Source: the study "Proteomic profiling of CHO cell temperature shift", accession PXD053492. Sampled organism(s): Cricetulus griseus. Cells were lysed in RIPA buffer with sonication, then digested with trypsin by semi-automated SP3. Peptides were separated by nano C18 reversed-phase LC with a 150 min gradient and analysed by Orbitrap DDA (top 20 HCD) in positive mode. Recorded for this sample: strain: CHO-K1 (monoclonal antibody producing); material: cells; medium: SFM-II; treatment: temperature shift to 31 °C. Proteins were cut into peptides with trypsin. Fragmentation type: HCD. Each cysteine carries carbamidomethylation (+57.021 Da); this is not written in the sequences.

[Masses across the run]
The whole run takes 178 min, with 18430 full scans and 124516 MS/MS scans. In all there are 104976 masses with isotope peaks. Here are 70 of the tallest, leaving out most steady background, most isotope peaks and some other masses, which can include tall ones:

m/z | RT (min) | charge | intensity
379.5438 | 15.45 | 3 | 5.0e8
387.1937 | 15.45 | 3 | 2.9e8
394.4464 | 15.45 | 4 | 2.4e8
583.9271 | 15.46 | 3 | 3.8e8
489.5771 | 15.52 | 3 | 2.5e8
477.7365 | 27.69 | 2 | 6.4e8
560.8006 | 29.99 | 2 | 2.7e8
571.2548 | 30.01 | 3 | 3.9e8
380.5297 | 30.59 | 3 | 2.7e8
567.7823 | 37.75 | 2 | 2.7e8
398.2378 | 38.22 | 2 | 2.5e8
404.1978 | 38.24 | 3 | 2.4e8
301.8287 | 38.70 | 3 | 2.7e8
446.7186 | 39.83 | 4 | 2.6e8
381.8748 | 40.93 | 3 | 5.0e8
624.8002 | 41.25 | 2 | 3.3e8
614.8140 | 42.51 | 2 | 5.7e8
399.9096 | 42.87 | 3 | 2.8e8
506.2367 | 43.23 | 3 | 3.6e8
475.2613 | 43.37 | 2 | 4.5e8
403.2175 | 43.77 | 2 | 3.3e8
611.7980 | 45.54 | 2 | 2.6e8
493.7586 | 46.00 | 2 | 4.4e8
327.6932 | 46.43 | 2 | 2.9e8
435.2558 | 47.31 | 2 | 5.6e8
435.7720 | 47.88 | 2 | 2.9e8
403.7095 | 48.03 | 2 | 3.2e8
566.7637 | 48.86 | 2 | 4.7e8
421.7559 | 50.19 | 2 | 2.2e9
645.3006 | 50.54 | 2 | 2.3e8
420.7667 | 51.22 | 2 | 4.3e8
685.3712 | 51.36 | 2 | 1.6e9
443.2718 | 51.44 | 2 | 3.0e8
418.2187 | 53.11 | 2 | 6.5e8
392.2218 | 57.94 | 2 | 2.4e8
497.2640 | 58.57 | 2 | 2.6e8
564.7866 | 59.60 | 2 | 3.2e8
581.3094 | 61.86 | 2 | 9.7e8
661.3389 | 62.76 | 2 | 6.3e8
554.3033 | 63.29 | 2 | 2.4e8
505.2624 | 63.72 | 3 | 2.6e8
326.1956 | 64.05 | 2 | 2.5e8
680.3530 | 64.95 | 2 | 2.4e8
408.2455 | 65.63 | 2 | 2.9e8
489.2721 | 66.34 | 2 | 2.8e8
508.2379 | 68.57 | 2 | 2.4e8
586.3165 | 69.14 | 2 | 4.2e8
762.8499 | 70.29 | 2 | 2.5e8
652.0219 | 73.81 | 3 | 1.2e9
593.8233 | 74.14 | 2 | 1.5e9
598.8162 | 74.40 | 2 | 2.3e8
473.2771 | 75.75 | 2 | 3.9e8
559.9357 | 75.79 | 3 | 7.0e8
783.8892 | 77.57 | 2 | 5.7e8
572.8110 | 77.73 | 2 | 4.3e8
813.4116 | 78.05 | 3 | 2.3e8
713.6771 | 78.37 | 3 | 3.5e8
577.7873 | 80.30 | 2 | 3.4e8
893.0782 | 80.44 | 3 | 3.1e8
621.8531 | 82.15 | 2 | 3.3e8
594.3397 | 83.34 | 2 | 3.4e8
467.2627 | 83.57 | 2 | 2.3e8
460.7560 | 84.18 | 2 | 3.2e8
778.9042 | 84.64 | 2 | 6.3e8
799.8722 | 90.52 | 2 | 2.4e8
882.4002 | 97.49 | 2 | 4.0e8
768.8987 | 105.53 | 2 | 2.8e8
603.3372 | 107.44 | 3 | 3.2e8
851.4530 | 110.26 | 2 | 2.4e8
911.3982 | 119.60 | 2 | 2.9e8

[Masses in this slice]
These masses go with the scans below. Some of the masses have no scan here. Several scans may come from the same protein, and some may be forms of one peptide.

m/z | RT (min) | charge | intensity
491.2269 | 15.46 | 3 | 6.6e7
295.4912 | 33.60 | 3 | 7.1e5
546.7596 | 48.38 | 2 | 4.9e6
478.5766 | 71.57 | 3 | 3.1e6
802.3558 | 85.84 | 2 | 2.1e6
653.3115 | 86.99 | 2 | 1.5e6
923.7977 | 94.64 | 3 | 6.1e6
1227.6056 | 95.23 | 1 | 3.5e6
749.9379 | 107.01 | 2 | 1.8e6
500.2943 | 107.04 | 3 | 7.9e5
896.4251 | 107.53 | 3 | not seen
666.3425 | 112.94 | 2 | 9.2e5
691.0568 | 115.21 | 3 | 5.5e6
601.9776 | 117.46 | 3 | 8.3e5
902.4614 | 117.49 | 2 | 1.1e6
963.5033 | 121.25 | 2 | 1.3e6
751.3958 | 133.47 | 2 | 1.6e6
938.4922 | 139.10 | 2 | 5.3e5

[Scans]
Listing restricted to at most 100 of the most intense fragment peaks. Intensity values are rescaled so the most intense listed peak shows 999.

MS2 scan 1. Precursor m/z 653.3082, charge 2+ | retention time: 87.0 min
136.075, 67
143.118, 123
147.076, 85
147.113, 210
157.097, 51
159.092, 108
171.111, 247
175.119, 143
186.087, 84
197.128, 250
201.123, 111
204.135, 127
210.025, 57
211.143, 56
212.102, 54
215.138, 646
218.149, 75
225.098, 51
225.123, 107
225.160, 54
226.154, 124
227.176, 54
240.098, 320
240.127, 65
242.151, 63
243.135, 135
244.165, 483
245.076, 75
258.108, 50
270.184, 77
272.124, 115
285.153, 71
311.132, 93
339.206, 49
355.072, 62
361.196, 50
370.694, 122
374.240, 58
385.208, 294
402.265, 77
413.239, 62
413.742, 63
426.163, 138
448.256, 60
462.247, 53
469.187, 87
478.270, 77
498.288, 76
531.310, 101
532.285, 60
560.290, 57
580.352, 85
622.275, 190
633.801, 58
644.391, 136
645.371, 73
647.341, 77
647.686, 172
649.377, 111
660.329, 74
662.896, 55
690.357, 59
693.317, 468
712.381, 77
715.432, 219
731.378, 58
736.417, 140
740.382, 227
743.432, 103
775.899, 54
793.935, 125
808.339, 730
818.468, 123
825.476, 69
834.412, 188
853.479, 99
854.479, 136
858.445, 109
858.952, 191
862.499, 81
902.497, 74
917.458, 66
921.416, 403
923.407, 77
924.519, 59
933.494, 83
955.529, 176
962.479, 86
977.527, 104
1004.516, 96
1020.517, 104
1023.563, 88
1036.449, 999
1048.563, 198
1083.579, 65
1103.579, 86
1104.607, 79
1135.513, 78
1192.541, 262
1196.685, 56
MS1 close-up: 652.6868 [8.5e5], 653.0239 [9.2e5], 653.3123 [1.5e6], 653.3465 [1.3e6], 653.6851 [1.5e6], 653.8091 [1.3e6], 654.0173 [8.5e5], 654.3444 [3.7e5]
Proposed peptide: LGVDLDACTWR
Confidence in the match: high
Source protein: Trifunctional purine biosynthetic protein adenosine-3 (Gart, G3GT56)
Peak labels: y(1) = 175.119; y(2) = 361.196; y(3) = 462.247; y(4) = 622.275; y(5) = 693.317; y(6) = 808.339; y(7) = 921.416; y(8) = 1036.449; y(9) = 1135.513; y(10) = 1192.541; b(2) = 171.111; b(3) = 270.184; b(4) = 385.208; b(5) = 498.288; a(2) = 143.118; int. GVD = 272.124; imm(W) = 159.092
Apparently also in the isolation window: EQADFAIEALAK (2+, m/z 653.34): y(1) = 147.113; y(2) = 218.149; b(2) = 258.108; y(5) = 531.310; y(7) = 715.432; y(8) = 862.499; y(9) = 977.527; y(10) = 1048.563

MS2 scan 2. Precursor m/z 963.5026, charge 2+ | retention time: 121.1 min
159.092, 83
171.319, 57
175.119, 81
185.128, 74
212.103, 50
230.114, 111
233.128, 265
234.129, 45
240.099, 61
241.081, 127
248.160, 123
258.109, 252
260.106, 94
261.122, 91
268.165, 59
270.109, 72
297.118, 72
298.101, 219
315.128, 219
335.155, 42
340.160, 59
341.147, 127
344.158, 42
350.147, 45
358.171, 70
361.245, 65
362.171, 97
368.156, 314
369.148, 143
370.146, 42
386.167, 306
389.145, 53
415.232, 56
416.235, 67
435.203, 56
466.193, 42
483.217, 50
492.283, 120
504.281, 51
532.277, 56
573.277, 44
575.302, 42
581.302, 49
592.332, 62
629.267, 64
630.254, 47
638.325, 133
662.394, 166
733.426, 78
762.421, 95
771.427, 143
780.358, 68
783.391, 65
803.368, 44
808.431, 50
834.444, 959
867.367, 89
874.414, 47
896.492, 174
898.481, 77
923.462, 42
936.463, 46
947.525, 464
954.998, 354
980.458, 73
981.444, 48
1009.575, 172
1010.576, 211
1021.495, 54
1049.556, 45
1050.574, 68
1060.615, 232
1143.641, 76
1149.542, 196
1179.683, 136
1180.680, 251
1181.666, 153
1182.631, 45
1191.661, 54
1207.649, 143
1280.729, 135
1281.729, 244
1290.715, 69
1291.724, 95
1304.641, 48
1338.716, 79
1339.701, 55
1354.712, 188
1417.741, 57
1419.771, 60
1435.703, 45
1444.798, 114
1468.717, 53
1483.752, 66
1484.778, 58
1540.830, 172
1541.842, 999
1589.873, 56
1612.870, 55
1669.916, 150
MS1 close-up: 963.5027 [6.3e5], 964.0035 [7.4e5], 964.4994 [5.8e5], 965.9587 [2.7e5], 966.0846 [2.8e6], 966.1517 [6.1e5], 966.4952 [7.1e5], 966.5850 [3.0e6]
Proposed peptide: QEGAPYTGILYAGIMLTK
Confidence in the match: very high
Source protein: Trifunctional purine biosynthetic protein adenosine-3 (Gart, G3GT56)
Peak labels: y(2) = 248.160; y(3) = 361.245; y(4) = 492.283; y(6) = 662.394; y(7) = 733.426; y(8) = 896.492; y(9) = 1009.575; y(11) = 1179.683; y(12) = 1280.729; y(14) = 1540.830; b(2) = 258.109; b(3) = 315.128; b(4) = 386.167; b(5) = 483.217; y(14)-NH3(2+) = 762.421; b(2)-H2O = 240.099; b(2)-NH3 = 241.081; b(3)-H2O = 297.118; b(3)-NH3 = 298.101; b(4)-H2O = 368.156; b(5)-NH3 = 466.193; a(2) = 230.114; a(4) = 358.171; parent-NH3(2+) = 954.998; int. PYT-H2O = 344.158; int. PYT = 362.171; int. PYTGI = 532.277; y(9) M+1 = 1010.576
Apparently also in the isolation window: LAMQEFM(ox)ILPVGASTFR (2+, m/z 963.99): y(1) = 175.119; b(2) = 185.128; y(5) = 581.302; y(6) = 638.325; y(8) = 834.444; y(9) = 947.525; b(8) = 980.458; y(10) = 1060.615; y(11) = 1207.649; y(12) = 1354.712; y(13) = 1483.752

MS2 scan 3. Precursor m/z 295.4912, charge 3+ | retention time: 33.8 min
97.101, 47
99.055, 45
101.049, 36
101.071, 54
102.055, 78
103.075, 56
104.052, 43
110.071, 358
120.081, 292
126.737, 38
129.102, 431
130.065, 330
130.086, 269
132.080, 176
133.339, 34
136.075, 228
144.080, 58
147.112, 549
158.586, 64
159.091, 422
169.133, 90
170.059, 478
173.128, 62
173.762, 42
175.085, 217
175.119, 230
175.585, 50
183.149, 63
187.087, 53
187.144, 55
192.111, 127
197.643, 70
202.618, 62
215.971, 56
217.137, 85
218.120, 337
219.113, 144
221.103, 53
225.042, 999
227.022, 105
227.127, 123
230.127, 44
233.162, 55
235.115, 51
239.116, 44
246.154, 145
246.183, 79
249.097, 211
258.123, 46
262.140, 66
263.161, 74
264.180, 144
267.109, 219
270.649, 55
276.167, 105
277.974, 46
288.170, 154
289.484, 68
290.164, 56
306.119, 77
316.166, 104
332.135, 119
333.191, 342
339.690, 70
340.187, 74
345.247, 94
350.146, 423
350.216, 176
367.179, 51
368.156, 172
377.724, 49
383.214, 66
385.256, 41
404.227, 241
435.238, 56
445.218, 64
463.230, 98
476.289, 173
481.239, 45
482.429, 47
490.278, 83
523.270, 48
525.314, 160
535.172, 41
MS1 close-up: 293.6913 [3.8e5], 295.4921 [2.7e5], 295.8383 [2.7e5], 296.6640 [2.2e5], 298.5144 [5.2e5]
Proposed peptide: EHTLAWK
Confidence in the match: very high
Source protein: Trifunctional purine biosynthetic protein adenosine-3 (Gart, G3GT56)
Peak labels: y(1) = 147.112; y(2) = 333.191; y(3) = 404.227; y(3)(2+) = 202.618; b(2) = 267.109; b(3) = 368.156; b(4) = 481.239; y(1)-H2O = 129.102; y(1)-NH3 = 130.086; y(2)-NH3 = 316.166; y(2)-NH3(2+) = 158.586; b(2)-H2O = 249.097; b(3)-H2O = 350.146; b(4)-H2O = 463.230; a(1) = 102.055; a(2) = 239.116; imm(H) = 110.071; imm(W) = 159.091

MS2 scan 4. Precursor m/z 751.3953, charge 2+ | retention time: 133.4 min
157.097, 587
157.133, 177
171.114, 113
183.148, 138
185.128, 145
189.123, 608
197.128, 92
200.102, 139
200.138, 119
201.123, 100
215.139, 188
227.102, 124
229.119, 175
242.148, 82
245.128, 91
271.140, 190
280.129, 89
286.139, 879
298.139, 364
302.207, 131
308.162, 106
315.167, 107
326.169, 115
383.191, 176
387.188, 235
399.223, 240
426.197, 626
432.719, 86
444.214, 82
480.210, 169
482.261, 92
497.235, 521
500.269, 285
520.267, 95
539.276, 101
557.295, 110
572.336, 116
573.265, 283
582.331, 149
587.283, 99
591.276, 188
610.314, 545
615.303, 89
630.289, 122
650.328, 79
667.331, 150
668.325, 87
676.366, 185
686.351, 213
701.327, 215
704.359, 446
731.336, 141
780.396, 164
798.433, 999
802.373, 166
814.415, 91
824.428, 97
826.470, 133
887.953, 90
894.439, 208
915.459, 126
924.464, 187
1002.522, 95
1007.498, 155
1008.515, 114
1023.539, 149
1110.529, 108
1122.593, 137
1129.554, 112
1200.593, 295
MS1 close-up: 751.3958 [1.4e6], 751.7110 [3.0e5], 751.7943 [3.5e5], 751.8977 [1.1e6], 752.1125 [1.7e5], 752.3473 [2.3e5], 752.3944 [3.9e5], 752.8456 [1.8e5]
Proposed peptide: GVEITGFPEAQALGL
Confidence in the match: very high
Source protein: Trifunctional purine biosynthetic protein adenosine-3 (Gart, G3GT56)
Peak labels: y(2) = 189.123; y(3) = 302.207; y(6) = 572.336; y(8) = 798.433; y(10) = 1002.522; b(2) = 157.097; b(3) = 286.139; b(4) = 399.223; b(5) = 500.269; b(6) = 557.295; b(7) = 704.359; b(11) = 1129.554; b(12) = 1200.593; y(2)-H2O = 171.114; b(5)-H2O = 482.261; b(6)-H2O = 539.276; b(7)-H2O = 686.351; a(7) = 676.366; int. ALG = 242.148; int. AQA = 271.140; int. PEA-H2O = 280.129; int. PEA = 298.139; int. PEAQ = 426.197; int. PEAQA = 497.235; int. PEAQAL = 610.314

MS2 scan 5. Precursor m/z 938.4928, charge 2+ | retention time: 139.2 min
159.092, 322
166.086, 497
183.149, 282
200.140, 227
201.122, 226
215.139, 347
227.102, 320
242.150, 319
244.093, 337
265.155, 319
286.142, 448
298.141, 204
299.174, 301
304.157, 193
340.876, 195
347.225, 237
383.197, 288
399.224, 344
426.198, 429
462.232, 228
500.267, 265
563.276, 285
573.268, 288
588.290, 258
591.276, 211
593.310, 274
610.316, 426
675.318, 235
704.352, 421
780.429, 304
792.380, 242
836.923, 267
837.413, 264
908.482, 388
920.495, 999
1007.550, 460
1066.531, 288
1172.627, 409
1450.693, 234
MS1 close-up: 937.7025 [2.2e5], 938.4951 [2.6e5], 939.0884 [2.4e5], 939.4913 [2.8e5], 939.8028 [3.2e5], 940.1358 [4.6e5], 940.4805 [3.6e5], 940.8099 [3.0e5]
Relative to scan 4, the neutral mass is about 374.19 Da heavier. The peaks in common include that scan's b(3), b(4), b(5) and b(7). Shifted by that mass: scan 4's y(8) to 1172.627 (y(11) here).
Proposed peptide: GVEITGFPEAQALGLQVF
Confidence in the match: high
Source protein: Trifunctional purine biosynthetic protein adenosine-3 (Gart, G3GT56)
Peak labels: y(1) = 166.086; y(2) = 265.155; y(11) = 1172.627; b(3) = 286.142; b(4) = 399.224; b(5) = 500.267; b(7) = 704.352; int. ALG = 242.150; int. PEA = 298.141; int. PEAQ = 426.198; int. PEAQAL = 610.316

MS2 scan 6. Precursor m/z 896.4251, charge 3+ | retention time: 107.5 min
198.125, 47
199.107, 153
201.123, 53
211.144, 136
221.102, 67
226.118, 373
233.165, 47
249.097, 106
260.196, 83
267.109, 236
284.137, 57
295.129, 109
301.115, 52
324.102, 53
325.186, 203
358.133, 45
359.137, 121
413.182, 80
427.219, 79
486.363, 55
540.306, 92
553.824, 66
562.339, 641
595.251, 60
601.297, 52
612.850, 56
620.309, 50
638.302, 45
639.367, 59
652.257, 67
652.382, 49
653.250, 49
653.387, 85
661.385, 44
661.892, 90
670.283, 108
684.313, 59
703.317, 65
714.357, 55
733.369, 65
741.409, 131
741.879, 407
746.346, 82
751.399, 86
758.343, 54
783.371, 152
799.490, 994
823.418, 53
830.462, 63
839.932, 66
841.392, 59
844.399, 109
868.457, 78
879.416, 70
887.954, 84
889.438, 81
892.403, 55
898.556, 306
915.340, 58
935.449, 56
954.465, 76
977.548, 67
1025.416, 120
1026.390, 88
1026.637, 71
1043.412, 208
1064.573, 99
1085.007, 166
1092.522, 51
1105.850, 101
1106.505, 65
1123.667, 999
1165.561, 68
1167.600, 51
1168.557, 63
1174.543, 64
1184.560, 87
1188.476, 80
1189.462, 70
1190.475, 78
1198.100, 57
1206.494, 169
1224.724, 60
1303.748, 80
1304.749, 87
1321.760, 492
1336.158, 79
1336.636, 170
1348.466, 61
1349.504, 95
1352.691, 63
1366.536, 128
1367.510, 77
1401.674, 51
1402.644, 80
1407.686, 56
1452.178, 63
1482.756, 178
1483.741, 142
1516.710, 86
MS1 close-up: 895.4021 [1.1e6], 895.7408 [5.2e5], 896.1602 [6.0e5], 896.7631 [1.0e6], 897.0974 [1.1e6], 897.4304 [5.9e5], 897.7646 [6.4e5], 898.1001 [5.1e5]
Proposed peptide: GDQGPNTGGMGAYCPTPQVPTDLLLK
Confidence in the match: very high
Source protein: Trifunctional purine biosynthetic protein adenosine-3 (Gart, G3GT56)
Peak labels: y(2) = 260.196; y(4) = 486.363; y(7) = 799.490; y(8) = 898.556; y(9) = 1026.637; y(10) = 1123.667; y(10)(2+) = 562.339; y(11) = 1224.724; y(12) = 1321.760; y(12)(2+) = 661.385; y(13)(2+) = 741.409; y(22)(2+) = 1165.561; b(3) = 301.115; b(4) = 358.133; b(7) = 670.283; b(12) = 1043.412; b(13) = 1206.494; b(14) = 1366.536; y(10)-NH3(2+) = 553.824; y(12)-H2O = 1303.748; y(12)-NH3 = 1304.749; y(12)-H2O(2+) = 652.382; b(7)-H2O = 652.257; b(7)-NH3 = 653.250; b(12)-H2O = 1025.416; b(12)-NH3 = 1026.390; b(13)-H2O = 1188.476; b(13)-NH3 = 1189.462; b(14)-NH3 = 1349.504; int. PQ-CO = 198.125; int. PT = 199.107; int. PQ = 226.118; int. YC = 324.102; int. PQV = 325.186; int. CPT = 359.137; int. PTDL = 427.219; int. PTDLLL = 653.387; b(13)-NH3 M+1 = 1190.475

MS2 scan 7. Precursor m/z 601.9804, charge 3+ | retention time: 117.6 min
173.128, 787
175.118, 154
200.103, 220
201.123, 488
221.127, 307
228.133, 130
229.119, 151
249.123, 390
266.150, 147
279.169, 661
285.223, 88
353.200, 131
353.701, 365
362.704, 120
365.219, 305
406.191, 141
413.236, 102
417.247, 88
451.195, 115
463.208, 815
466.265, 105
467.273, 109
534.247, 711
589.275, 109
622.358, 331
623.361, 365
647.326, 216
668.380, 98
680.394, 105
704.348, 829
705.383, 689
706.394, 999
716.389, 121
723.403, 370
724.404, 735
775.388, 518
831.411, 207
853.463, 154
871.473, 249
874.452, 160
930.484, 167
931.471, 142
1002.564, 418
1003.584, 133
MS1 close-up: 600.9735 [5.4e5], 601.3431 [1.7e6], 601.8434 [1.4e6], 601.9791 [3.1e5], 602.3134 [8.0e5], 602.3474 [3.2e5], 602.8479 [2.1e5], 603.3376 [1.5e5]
Proposed peptide: LDLSTTEAVVAGIAGACR
Confidence in the match: very high
Source protein: Trifunctional purine biosynthetic protein adenosine-3 (Gart, G3GT56)
Peak labels: y(1) = 175.118; y(3) = 406.191; y(4) = 463.208; y(5) = 534.247; y(6) = 647.326; y(7) = 704.348; y(8) = 775.388; y(9) = 874.452; b(2) = 229.119; b(8) = 831.411; b(9) = 930.484; a(2) = 201.123; int. AGA = 200.103; int. VAG = 228.133

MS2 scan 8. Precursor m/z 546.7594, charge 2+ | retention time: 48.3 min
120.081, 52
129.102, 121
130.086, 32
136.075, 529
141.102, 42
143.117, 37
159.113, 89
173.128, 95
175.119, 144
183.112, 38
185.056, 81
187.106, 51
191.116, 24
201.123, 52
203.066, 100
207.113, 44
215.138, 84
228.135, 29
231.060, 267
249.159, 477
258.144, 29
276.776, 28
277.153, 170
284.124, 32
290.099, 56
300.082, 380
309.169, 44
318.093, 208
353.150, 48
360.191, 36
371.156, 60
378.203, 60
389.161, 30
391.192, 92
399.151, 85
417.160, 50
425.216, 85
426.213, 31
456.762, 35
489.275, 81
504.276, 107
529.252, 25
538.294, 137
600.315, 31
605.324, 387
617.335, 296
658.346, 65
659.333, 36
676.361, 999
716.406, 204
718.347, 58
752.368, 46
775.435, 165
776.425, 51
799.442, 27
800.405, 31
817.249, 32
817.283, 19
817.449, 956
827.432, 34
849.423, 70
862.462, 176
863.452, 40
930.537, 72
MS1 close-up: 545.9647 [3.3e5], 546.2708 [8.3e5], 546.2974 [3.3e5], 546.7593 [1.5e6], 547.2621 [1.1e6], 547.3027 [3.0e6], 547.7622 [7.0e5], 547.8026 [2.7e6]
Proposed peptide: DDSVATLSER
Confidence in the match: very high
Source protein: Trifunctional purine biosynthetic protein adenosine-3 (Gart, G3GT56)
Peak labels: y(1) = 175.119; y(3) = 391.192; y(4) = 504.276; y(5) = 605.324; y(6) = 676.361; y(7) = 775.435; y(8) = 862.462; b(2) = 231.060; b(3) = 318.093; b(4) = 417.160; y(6)-H2O = 658.346; y(6)-NH3 = 659.333; b(3)-H2O = 300.082; b(4)-H2O = 399.151; a(2) = 203.066; a(3) = 290.099; int. SV-CO = 159.113; int. LS-CO = 173.128; int. LS-H2O = 183.112; int. SV = 187.106; int. LS = 201.123; int. TL = 215.138; int. SVA = 258.144
Apparently also in the isolation window: YLTVQNTVR (2+, m/z 547.30): b(2) = 277.153; b(3) = 378.203; y(4) = 489.275; y(5) = 617.335; y(6) = 716.406; y(7) = 817.449; y(8) = 930.537

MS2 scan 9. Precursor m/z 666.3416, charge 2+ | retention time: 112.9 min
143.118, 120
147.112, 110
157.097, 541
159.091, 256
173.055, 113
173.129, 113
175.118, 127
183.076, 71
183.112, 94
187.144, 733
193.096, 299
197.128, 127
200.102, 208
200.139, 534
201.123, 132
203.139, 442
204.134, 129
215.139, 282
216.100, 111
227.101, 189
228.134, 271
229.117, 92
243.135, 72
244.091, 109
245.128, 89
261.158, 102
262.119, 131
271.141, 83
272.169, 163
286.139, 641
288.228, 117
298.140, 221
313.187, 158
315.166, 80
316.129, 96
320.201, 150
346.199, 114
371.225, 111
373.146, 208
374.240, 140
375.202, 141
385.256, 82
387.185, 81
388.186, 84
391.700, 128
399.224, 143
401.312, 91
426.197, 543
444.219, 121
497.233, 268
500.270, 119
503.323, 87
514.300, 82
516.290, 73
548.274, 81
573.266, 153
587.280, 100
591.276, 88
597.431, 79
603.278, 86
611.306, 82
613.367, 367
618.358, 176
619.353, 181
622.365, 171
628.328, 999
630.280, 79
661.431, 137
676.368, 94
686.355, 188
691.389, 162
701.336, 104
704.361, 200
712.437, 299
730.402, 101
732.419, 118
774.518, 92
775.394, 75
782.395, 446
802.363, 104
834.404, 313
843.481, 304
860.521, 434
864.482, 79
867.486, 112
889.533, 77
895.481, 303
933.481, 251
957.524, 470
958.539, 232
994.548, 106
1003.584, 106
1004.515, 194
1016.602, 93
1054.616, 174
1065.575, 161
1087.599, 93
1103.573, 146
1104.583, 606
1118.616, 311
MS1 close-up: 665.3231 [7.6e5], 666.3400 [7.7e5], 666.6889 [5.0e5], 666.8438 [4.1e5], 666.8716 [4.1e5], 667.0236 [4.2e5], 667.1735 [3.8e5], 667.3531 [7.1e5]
Compared with scan 4, the neutral mass is about 170.11 Da lighter. Shared peaks include that scan's b(2), b(3), b(4), b(5) and b(7). Moved by the same mass: that scan's y(8) to 628.328 (y(6) here).
Proposed peptide: GVEITGFPEAQAL
Confidence in the match: very high
Source protein: Trifunctional purine biosynthetic protein adenosine-3 (Gart, G3GT56)
Peak labels: y(2) = 203.139; y(6) = 628.328; y(7) = 775.394; b(2) = 157.097; b(3) = 286.139; b(4) = 399.224; b(5) = 500.270; b(7) = 704.361; y(3)-H2O = 313.187; y(6)-NH3 = 611.306; b(7)-H2O = 686.355; a(4) = 371.225; a(7) = 676.368

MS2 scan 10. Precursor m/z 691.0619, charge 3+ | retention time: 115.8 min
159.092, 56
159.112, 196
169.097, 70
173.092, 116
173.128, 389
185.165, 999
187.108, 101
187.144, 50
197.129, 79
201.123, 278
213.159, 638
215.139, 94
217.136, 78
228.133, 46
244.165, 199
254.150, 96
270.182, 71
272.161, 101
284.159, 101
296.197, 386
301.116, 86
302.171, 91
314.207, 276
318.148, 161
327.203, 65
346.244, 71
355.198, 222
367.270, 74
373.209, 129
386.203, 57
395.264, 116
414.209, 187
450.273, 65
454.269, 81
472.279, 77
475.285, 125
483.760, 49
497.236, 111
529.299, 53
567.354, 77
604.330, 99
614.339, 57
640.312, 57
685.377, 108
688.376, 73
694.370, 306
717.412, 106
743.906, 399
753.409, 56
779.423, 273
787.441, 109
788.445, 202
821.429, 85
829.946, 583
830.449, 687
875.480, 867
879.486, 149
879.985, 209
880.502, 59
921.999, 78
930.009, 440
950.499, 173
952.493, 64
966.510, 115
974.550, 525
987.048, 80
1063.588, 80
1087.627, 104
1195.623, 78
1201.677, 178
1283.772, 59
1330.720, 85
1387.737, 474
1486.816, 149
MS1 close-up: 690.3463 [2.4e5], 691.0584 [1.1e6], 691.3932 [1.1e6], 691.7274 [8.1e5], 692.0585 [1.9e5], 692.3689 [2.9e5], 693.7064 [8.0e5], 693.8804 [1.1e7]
Proposed peptide: VLTVTAVGENLVSALEEAKK
Confidence in the match: high
Source protein: Trifunctional purine biosynthetic protein adenosine-3 (Gart, G3GT56)
Peak labels: y(3) = 346.244; y(4) = 475.285; y(5) = 604.330; y(6) = 717.412; y(7) = 788.445; y(8) = 875.480; y(9) = 974.550; y(10) = 1087.627; y(11) = 1201.677; y(12) = 1330.720; y(13) = 1387.737; y(13)(2+) = 694.370; y(14) = 1486.816; y(14)(2+) = 743.906; y(15)(2+) = 779.423; y(16)(2+) = 829.946; y(17)(2+) = 879.486; y(18)(2+) = 930.009; b(2) = 213.159; b(3) = 314.207; y(16)-NH3(2+) = 821.429; b(3)-H2O = 296.197; b(4)-H2O = 395.264; b(6)-H2O = 567.354; b(10)-H2O = 966.510; a(2) = 185.165; parent-NH3(3+) = 685.377; int. VS-CO = 159.112; int. VS-H2O = 169.097; int. TA = 173.092; int. TV-CO = 173.128; int. VS = 187.108; int. LT-CO = 187.144; int. LT-H2O = 197.129; int. TV = 201.123; int. LT = 215.139; int. NL = 228.133; int. VTA-H2O = 254.150; int. VTA = 272.161; int. TVT-H2O = 284.159; int. GEN = 301.116; int. TVT = 302.171; int. NLV = 327.203; int. TVTA = 373.209; y(16)(2+) M+1 = 830.449; y(17)(2+) M+1 = 879.985

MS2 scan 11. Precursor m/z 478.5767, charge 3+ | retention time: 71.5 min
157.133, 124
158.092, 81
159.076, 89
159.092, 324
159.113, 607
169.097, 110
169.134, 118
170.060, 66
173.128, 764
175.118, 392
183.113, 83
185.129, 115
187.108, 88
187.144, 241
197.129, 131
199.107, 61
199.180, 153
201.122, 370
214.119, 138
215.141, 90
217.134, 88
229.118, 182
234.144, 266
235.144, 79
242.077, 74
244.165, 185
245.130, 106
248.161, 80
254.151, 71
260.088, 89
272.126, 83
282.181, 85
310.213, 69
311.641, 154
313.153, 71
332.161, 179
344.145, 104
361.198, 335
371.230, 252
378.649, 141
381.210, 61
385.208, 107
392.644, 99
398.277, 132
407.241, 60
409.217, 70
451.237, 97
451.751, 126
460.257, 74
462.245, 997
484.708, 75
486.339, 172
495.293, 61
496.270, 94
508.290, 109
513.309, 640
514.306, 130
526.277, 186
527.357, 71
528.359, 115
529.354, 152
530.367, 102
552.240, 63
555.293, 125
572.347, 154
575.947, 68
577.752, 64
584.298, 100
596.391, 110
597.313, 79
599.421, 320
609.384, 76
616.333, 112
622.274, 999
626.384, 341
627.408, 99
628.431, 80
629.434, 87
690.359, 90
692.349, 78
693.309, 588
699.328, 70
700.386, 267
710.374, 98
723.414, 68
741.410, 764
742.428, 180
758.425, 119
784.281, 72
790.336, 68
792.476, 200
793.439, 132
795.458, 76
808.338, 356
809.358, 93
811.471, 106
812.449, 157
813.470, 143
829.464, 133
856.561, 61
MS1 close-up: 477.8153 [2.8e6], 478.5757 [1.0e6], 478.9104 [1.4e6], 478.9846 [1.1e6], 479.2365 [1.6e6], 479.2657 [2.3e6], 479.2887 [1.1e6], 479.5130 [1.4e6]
Compared with scan 1, this peptide measures about 128.11 Da heavier. The peaks in common include that scan's y(1), y(2), y(3), y(4), y(5) and y(6). Moved by the same mass: scan 1's b(5) to 626.384 (b(6) here).
Proposed peptide: KLGVDLDACTWR
Confidence in the match: very high
Source protein: Trifunctional purine biosynthetic protein adenosine-3 (Gart, G3GT56)
Peak labels: y(1) = 175.118; y(2) = 361.198; y(3) = 462.245; y(4) = 622.274; y(4)(2+) = 311.641; y(5) = 693.309; y(6) = 808.338; b(4) = 398.277; b(6) = 626.384; b(7) = 741.410; b(8) = 812.449; y(1)-NH3 = 158.092; y(6)-H2O = 790.336; b(3)-NH3 = 282.181; b(5)-H2O = 495.293; b(5)-NH3 = 496.270; int. GVD = 272.126; int. DLD = 344.145; int. LGVD = 385.208; imm(W) = 159.092

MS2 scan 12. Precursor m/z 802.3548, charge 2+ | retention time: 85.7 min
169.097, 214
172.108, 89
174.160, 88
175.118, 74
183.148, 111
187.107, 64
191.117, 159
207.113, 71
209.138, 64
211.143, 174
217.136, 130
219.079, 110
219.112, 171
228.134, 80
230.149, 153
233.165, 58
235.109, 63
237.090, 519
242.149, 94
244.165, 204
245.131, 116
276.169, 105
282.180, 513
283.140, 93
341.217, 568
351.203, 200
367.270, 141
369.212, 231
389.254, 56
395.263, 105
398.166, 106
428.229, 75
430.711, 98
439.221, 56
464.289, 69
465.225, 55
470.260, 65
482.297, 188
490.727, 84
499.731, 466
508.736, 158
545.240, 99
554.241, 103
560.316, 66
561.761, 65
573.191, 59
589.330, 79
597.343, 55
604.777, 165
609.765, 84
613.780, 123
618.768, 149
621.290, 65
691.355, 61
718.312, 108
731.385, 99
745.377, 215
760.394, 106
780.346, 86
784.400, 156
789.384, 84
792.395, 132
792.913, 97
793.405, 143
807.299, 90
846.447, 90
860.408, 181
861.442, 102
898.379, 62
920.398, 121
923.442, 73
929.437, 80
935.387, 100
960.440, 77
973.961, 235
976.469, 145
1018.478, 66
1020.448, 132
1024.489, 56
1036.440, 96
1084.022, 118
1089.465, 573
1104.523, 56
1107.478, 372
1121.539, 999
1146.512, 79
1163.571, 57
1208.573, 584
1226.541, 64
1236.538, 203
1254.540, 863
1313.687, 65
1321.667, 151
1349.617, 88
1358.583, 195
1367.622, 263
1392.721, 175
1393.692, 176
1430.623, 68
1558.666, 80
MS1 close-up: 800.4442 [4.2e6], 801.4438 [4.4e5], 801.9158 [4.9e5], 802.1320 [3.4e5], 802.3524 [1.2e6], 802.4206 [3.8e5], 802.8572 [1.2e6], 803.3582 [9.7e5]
Proposed peptide: AFTKPEDACSFIMS
Confidence in the match: very high
Source protein: Trifunctional purine biosynthetic protein adenosine-3 (Gart, G3GT56)
Peak labels: y(2) = 237.090; b(2) = 219.112; b(7) = 789.384; b(8) = 860.408; b(8)(2+) = 430.711; b(9) = 1020.448; b(10) = 1107.478; b(10)(2+) = 554.241; b(11) = 1254.540; b(12) = 1367.622; y(2)-H2O = 219.079; b(10)-H2O = 1089.465; b(10)-H2O(2+) = 545.240; b(11)-H2O = 1236.538; b(11)-H2O(2+) = 618.768; b(12)-H2O = 1349.617; a(2) = 191.117; a(11) = 1226.541

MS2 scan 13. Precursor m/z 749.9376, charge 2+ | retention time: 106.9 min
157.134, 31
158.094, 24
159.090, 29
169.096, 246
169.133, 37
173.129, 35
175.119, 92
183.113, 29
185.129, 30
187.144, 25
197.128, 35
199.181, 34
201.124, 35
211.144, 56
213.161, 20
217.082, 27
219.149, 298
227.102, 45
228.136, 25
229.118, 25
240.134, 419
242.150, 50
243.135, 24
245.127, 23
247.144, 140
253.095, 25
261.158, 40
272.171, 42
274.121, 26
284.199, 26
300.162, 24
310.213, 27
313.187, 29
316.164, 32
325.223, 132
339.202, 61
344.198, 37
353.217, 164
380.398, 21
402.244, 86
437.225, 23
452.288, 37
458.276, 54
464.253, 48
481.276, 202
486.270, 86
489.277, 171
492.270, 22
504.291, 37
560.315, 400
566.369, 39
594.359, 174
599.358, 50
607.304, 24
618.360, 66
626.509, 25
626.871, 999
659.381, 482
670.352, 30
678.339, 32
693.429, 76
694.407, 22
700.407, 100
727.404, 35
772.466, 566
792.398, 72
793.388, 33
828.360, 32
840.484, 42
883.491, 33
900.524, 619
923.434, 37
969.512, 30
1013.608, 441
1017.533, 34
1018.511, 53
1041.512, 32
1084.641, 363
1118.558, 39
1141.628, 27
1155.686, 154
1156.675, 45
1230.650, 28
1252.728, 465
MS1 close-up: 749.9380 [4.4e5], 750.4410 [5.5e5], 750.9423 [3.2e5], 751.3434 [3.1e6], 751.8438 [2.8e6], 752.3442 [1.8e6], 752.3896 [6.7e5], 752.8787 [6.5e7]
Proposed peptide: VFPAALQLVASGAVR
Confidence in the match: very high
Source protein: Trifunctional purine biosynthetic protein adenosine-3 (Gart, G3GT56)
Peak labels: y(1) = 175.119; y(4) = 402.244; y(5) = 489.277; y(6) = 560.315; y(7) = 659.381; y(8) = 772.466; y(9) = 900.524; y(10) = 1013.608; y(11) = 1084.641; y(12) = 1155.686; y(13) = 1252.728; y(13)(2+) = 626.871; y(14)(2+) = 700.407; b(2) = 247.144; b(3) = 344.198; b(5) = 486.270; b(6) = 599.358; b(7) = 727.404; y(1)-NH3 = 158.094; y(9)-NH3 = 883.491; y(13)-NH3(2+) = 618.360; a(2) = 219.149; a(5) = 458.276; int. AL-CO = 157.134; int. PA = 169.096; int. AL = 185.129; int. LV = 213.161; int. GAV = 228.136; int. PAA = 240.134; int. LQ = 242.150; int. FP = 245.127; int. LVA = 284.199; int. ALQ = 313.187; int. FPA = 316.164; int. PAAL = 353.217; int. PAALQ = 481.276; int. PAALQL = 594.359

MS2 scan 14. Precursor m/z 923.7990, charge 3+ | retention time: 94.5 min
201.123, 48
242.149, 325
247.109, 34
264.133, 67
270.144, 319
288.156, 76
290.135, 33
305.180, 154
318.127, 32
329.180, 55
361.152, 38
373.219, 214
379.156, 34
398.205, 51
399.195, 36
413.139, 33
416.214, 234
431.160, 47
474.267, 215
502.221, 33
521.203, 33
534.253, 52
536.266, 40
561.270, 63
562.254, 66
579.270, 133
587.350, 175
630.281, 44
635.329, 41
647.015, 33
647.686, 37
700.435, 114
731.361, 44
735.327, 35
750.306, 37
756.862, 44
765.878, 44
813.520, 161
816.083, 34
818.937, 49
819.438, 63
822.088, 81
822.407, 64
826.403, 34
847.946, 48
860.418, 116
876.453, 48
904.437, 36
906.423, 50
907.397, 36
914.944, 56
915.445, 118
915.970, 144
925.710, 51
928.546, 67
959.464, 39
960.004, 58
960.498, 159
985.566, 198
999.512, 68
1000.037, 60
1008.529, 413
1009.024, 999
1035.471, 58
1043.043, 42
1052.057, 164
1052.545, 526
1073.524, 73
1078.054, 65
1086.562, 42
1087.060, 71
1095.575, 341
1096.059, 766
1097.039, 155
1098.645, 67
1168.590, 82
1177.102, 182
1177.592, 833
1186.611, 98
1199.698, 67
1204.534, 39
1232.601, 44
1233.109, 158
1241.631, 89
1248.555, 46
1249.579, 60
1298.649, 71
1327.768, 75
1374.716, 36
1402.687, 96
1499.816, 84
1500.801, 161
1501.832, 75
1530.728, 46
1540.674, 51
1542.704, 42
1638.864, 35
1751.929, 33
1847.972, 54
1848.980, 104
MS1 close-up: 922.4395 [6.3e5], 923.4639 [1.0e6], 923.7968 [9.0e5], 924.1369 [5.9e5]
Proposed peptide: SSLQYSSPAPGGHGDQ(deam)TLGDLLLTPTR
Confidence in the match: low
Next best: SSLQYSSPAPGGHGDQTLGDLLLTPTR with an M+1 precursor (very low)
Source protein: Trifunctional purine biosynthetic protein adenosine-3 (Gart, G3GT56), if the peptide is right
Peak labels (first sequence): y(3) = 373.219; y(4) = 474.267; y(5) = 587.350; y(6) = 700.435; y(7) = 813.520; y(8) = 928.546; y(9) = 985.566; y(10) = 1098.645; y(11) = 1199.698; y(14) = 1500.801; y(15)(2+) = 819.438; y(16)(2+) = 847.946; y(17)(2+) = 876.453; y(18) = 1848.980; y(19)(2+) = 960.498; y(20)(2+) = 1009.024; y(21)(2+) = 1052.545; y(22)(2+) = 1096.059; y(23)(2+) = 1177.592; y(24)(2+) = 1241.631; b(3) = 288.156; b(4) = 416.214; b(5) = 579.270; b(21)(2+) = 1035.471; y(18)-H2O(2+) = 915.970; y(22)-H2O(2+) = 1087.060; y(23)-H2O(2+) = 1168.590; y(24)-H2O(2+) = 1232.601; y(24)-NH3(2+) = 1233.109; b(3)-H2O = 270.144; b(4)-H2O = 398.205; b(4)-NH3 = 399.195; b(5)-H2O = 561.270; b(5)-NH3 = 562.254; b(7)-H2O = 735.327; int. SL = 201.123; int. LQ = 242.149; int. SLQ = 329.180

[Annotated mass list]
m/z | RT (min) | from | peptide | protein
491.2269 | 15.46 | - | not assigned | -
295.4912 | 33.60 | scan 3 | EHTLAWK | Gart
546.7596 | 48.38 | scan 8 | DDSVATLSER | Gart
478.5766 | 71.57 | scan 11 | KLGVDLDACTWR | Gart
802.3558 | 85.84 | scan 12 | AFTKPEDACSFIMS | Gart
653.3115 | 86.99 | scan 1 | LGVDLDACTWR | Gart
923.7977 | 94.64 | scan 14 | SSLQYSSPAPGGHGDQ(deam)TLGDLLLTPTR (only a guess) | Gart, if the peptide is right
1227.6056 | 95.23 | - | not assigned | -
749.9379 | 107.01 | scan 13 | VFPAALQLVASGAVR | Gart
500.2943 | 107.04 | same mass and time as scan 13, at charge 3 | VFPAALQLVASGAVR | Gart
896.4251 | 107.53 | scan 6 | GDQGPNTGGMGAYCPTPQVPTDLLLK | Gart
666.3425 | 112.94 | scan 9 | GVEITGFPEAQAL | Gart
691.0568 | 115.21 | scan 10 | VLTVTAVGENLVSALEEAKK | Gart
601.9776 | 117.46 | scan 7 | LDLSTTEAVVAGIAGACR | Gart
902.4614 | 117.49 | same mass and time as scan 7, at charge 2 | LDLSTTEAVVAGIAGACR | Gart
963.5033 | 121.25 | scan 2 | QEGAPYTGILYAGIMLTK | Gart
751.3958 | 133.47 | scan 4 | GVEITGFPEAQALGL | Gart
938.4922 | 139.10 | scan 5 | GVEITGFPEAQALGLQVF | Gart

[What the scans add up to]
- Scans 1, 2, 3, 4, 5, 6, 7, 8, 9, 10, 11, 12 and 13: 13 peptides of Trifunctional purine biosynthetic protein adenosine-3 (Gart, G3GT56). These scans cover residues 14-20, 126-139, 224-249, 264-281, 351-368, 386-405, 543-560, 697-708, 966-975 and 983-997 of its 1010 residues. Scan 14 may belong here too.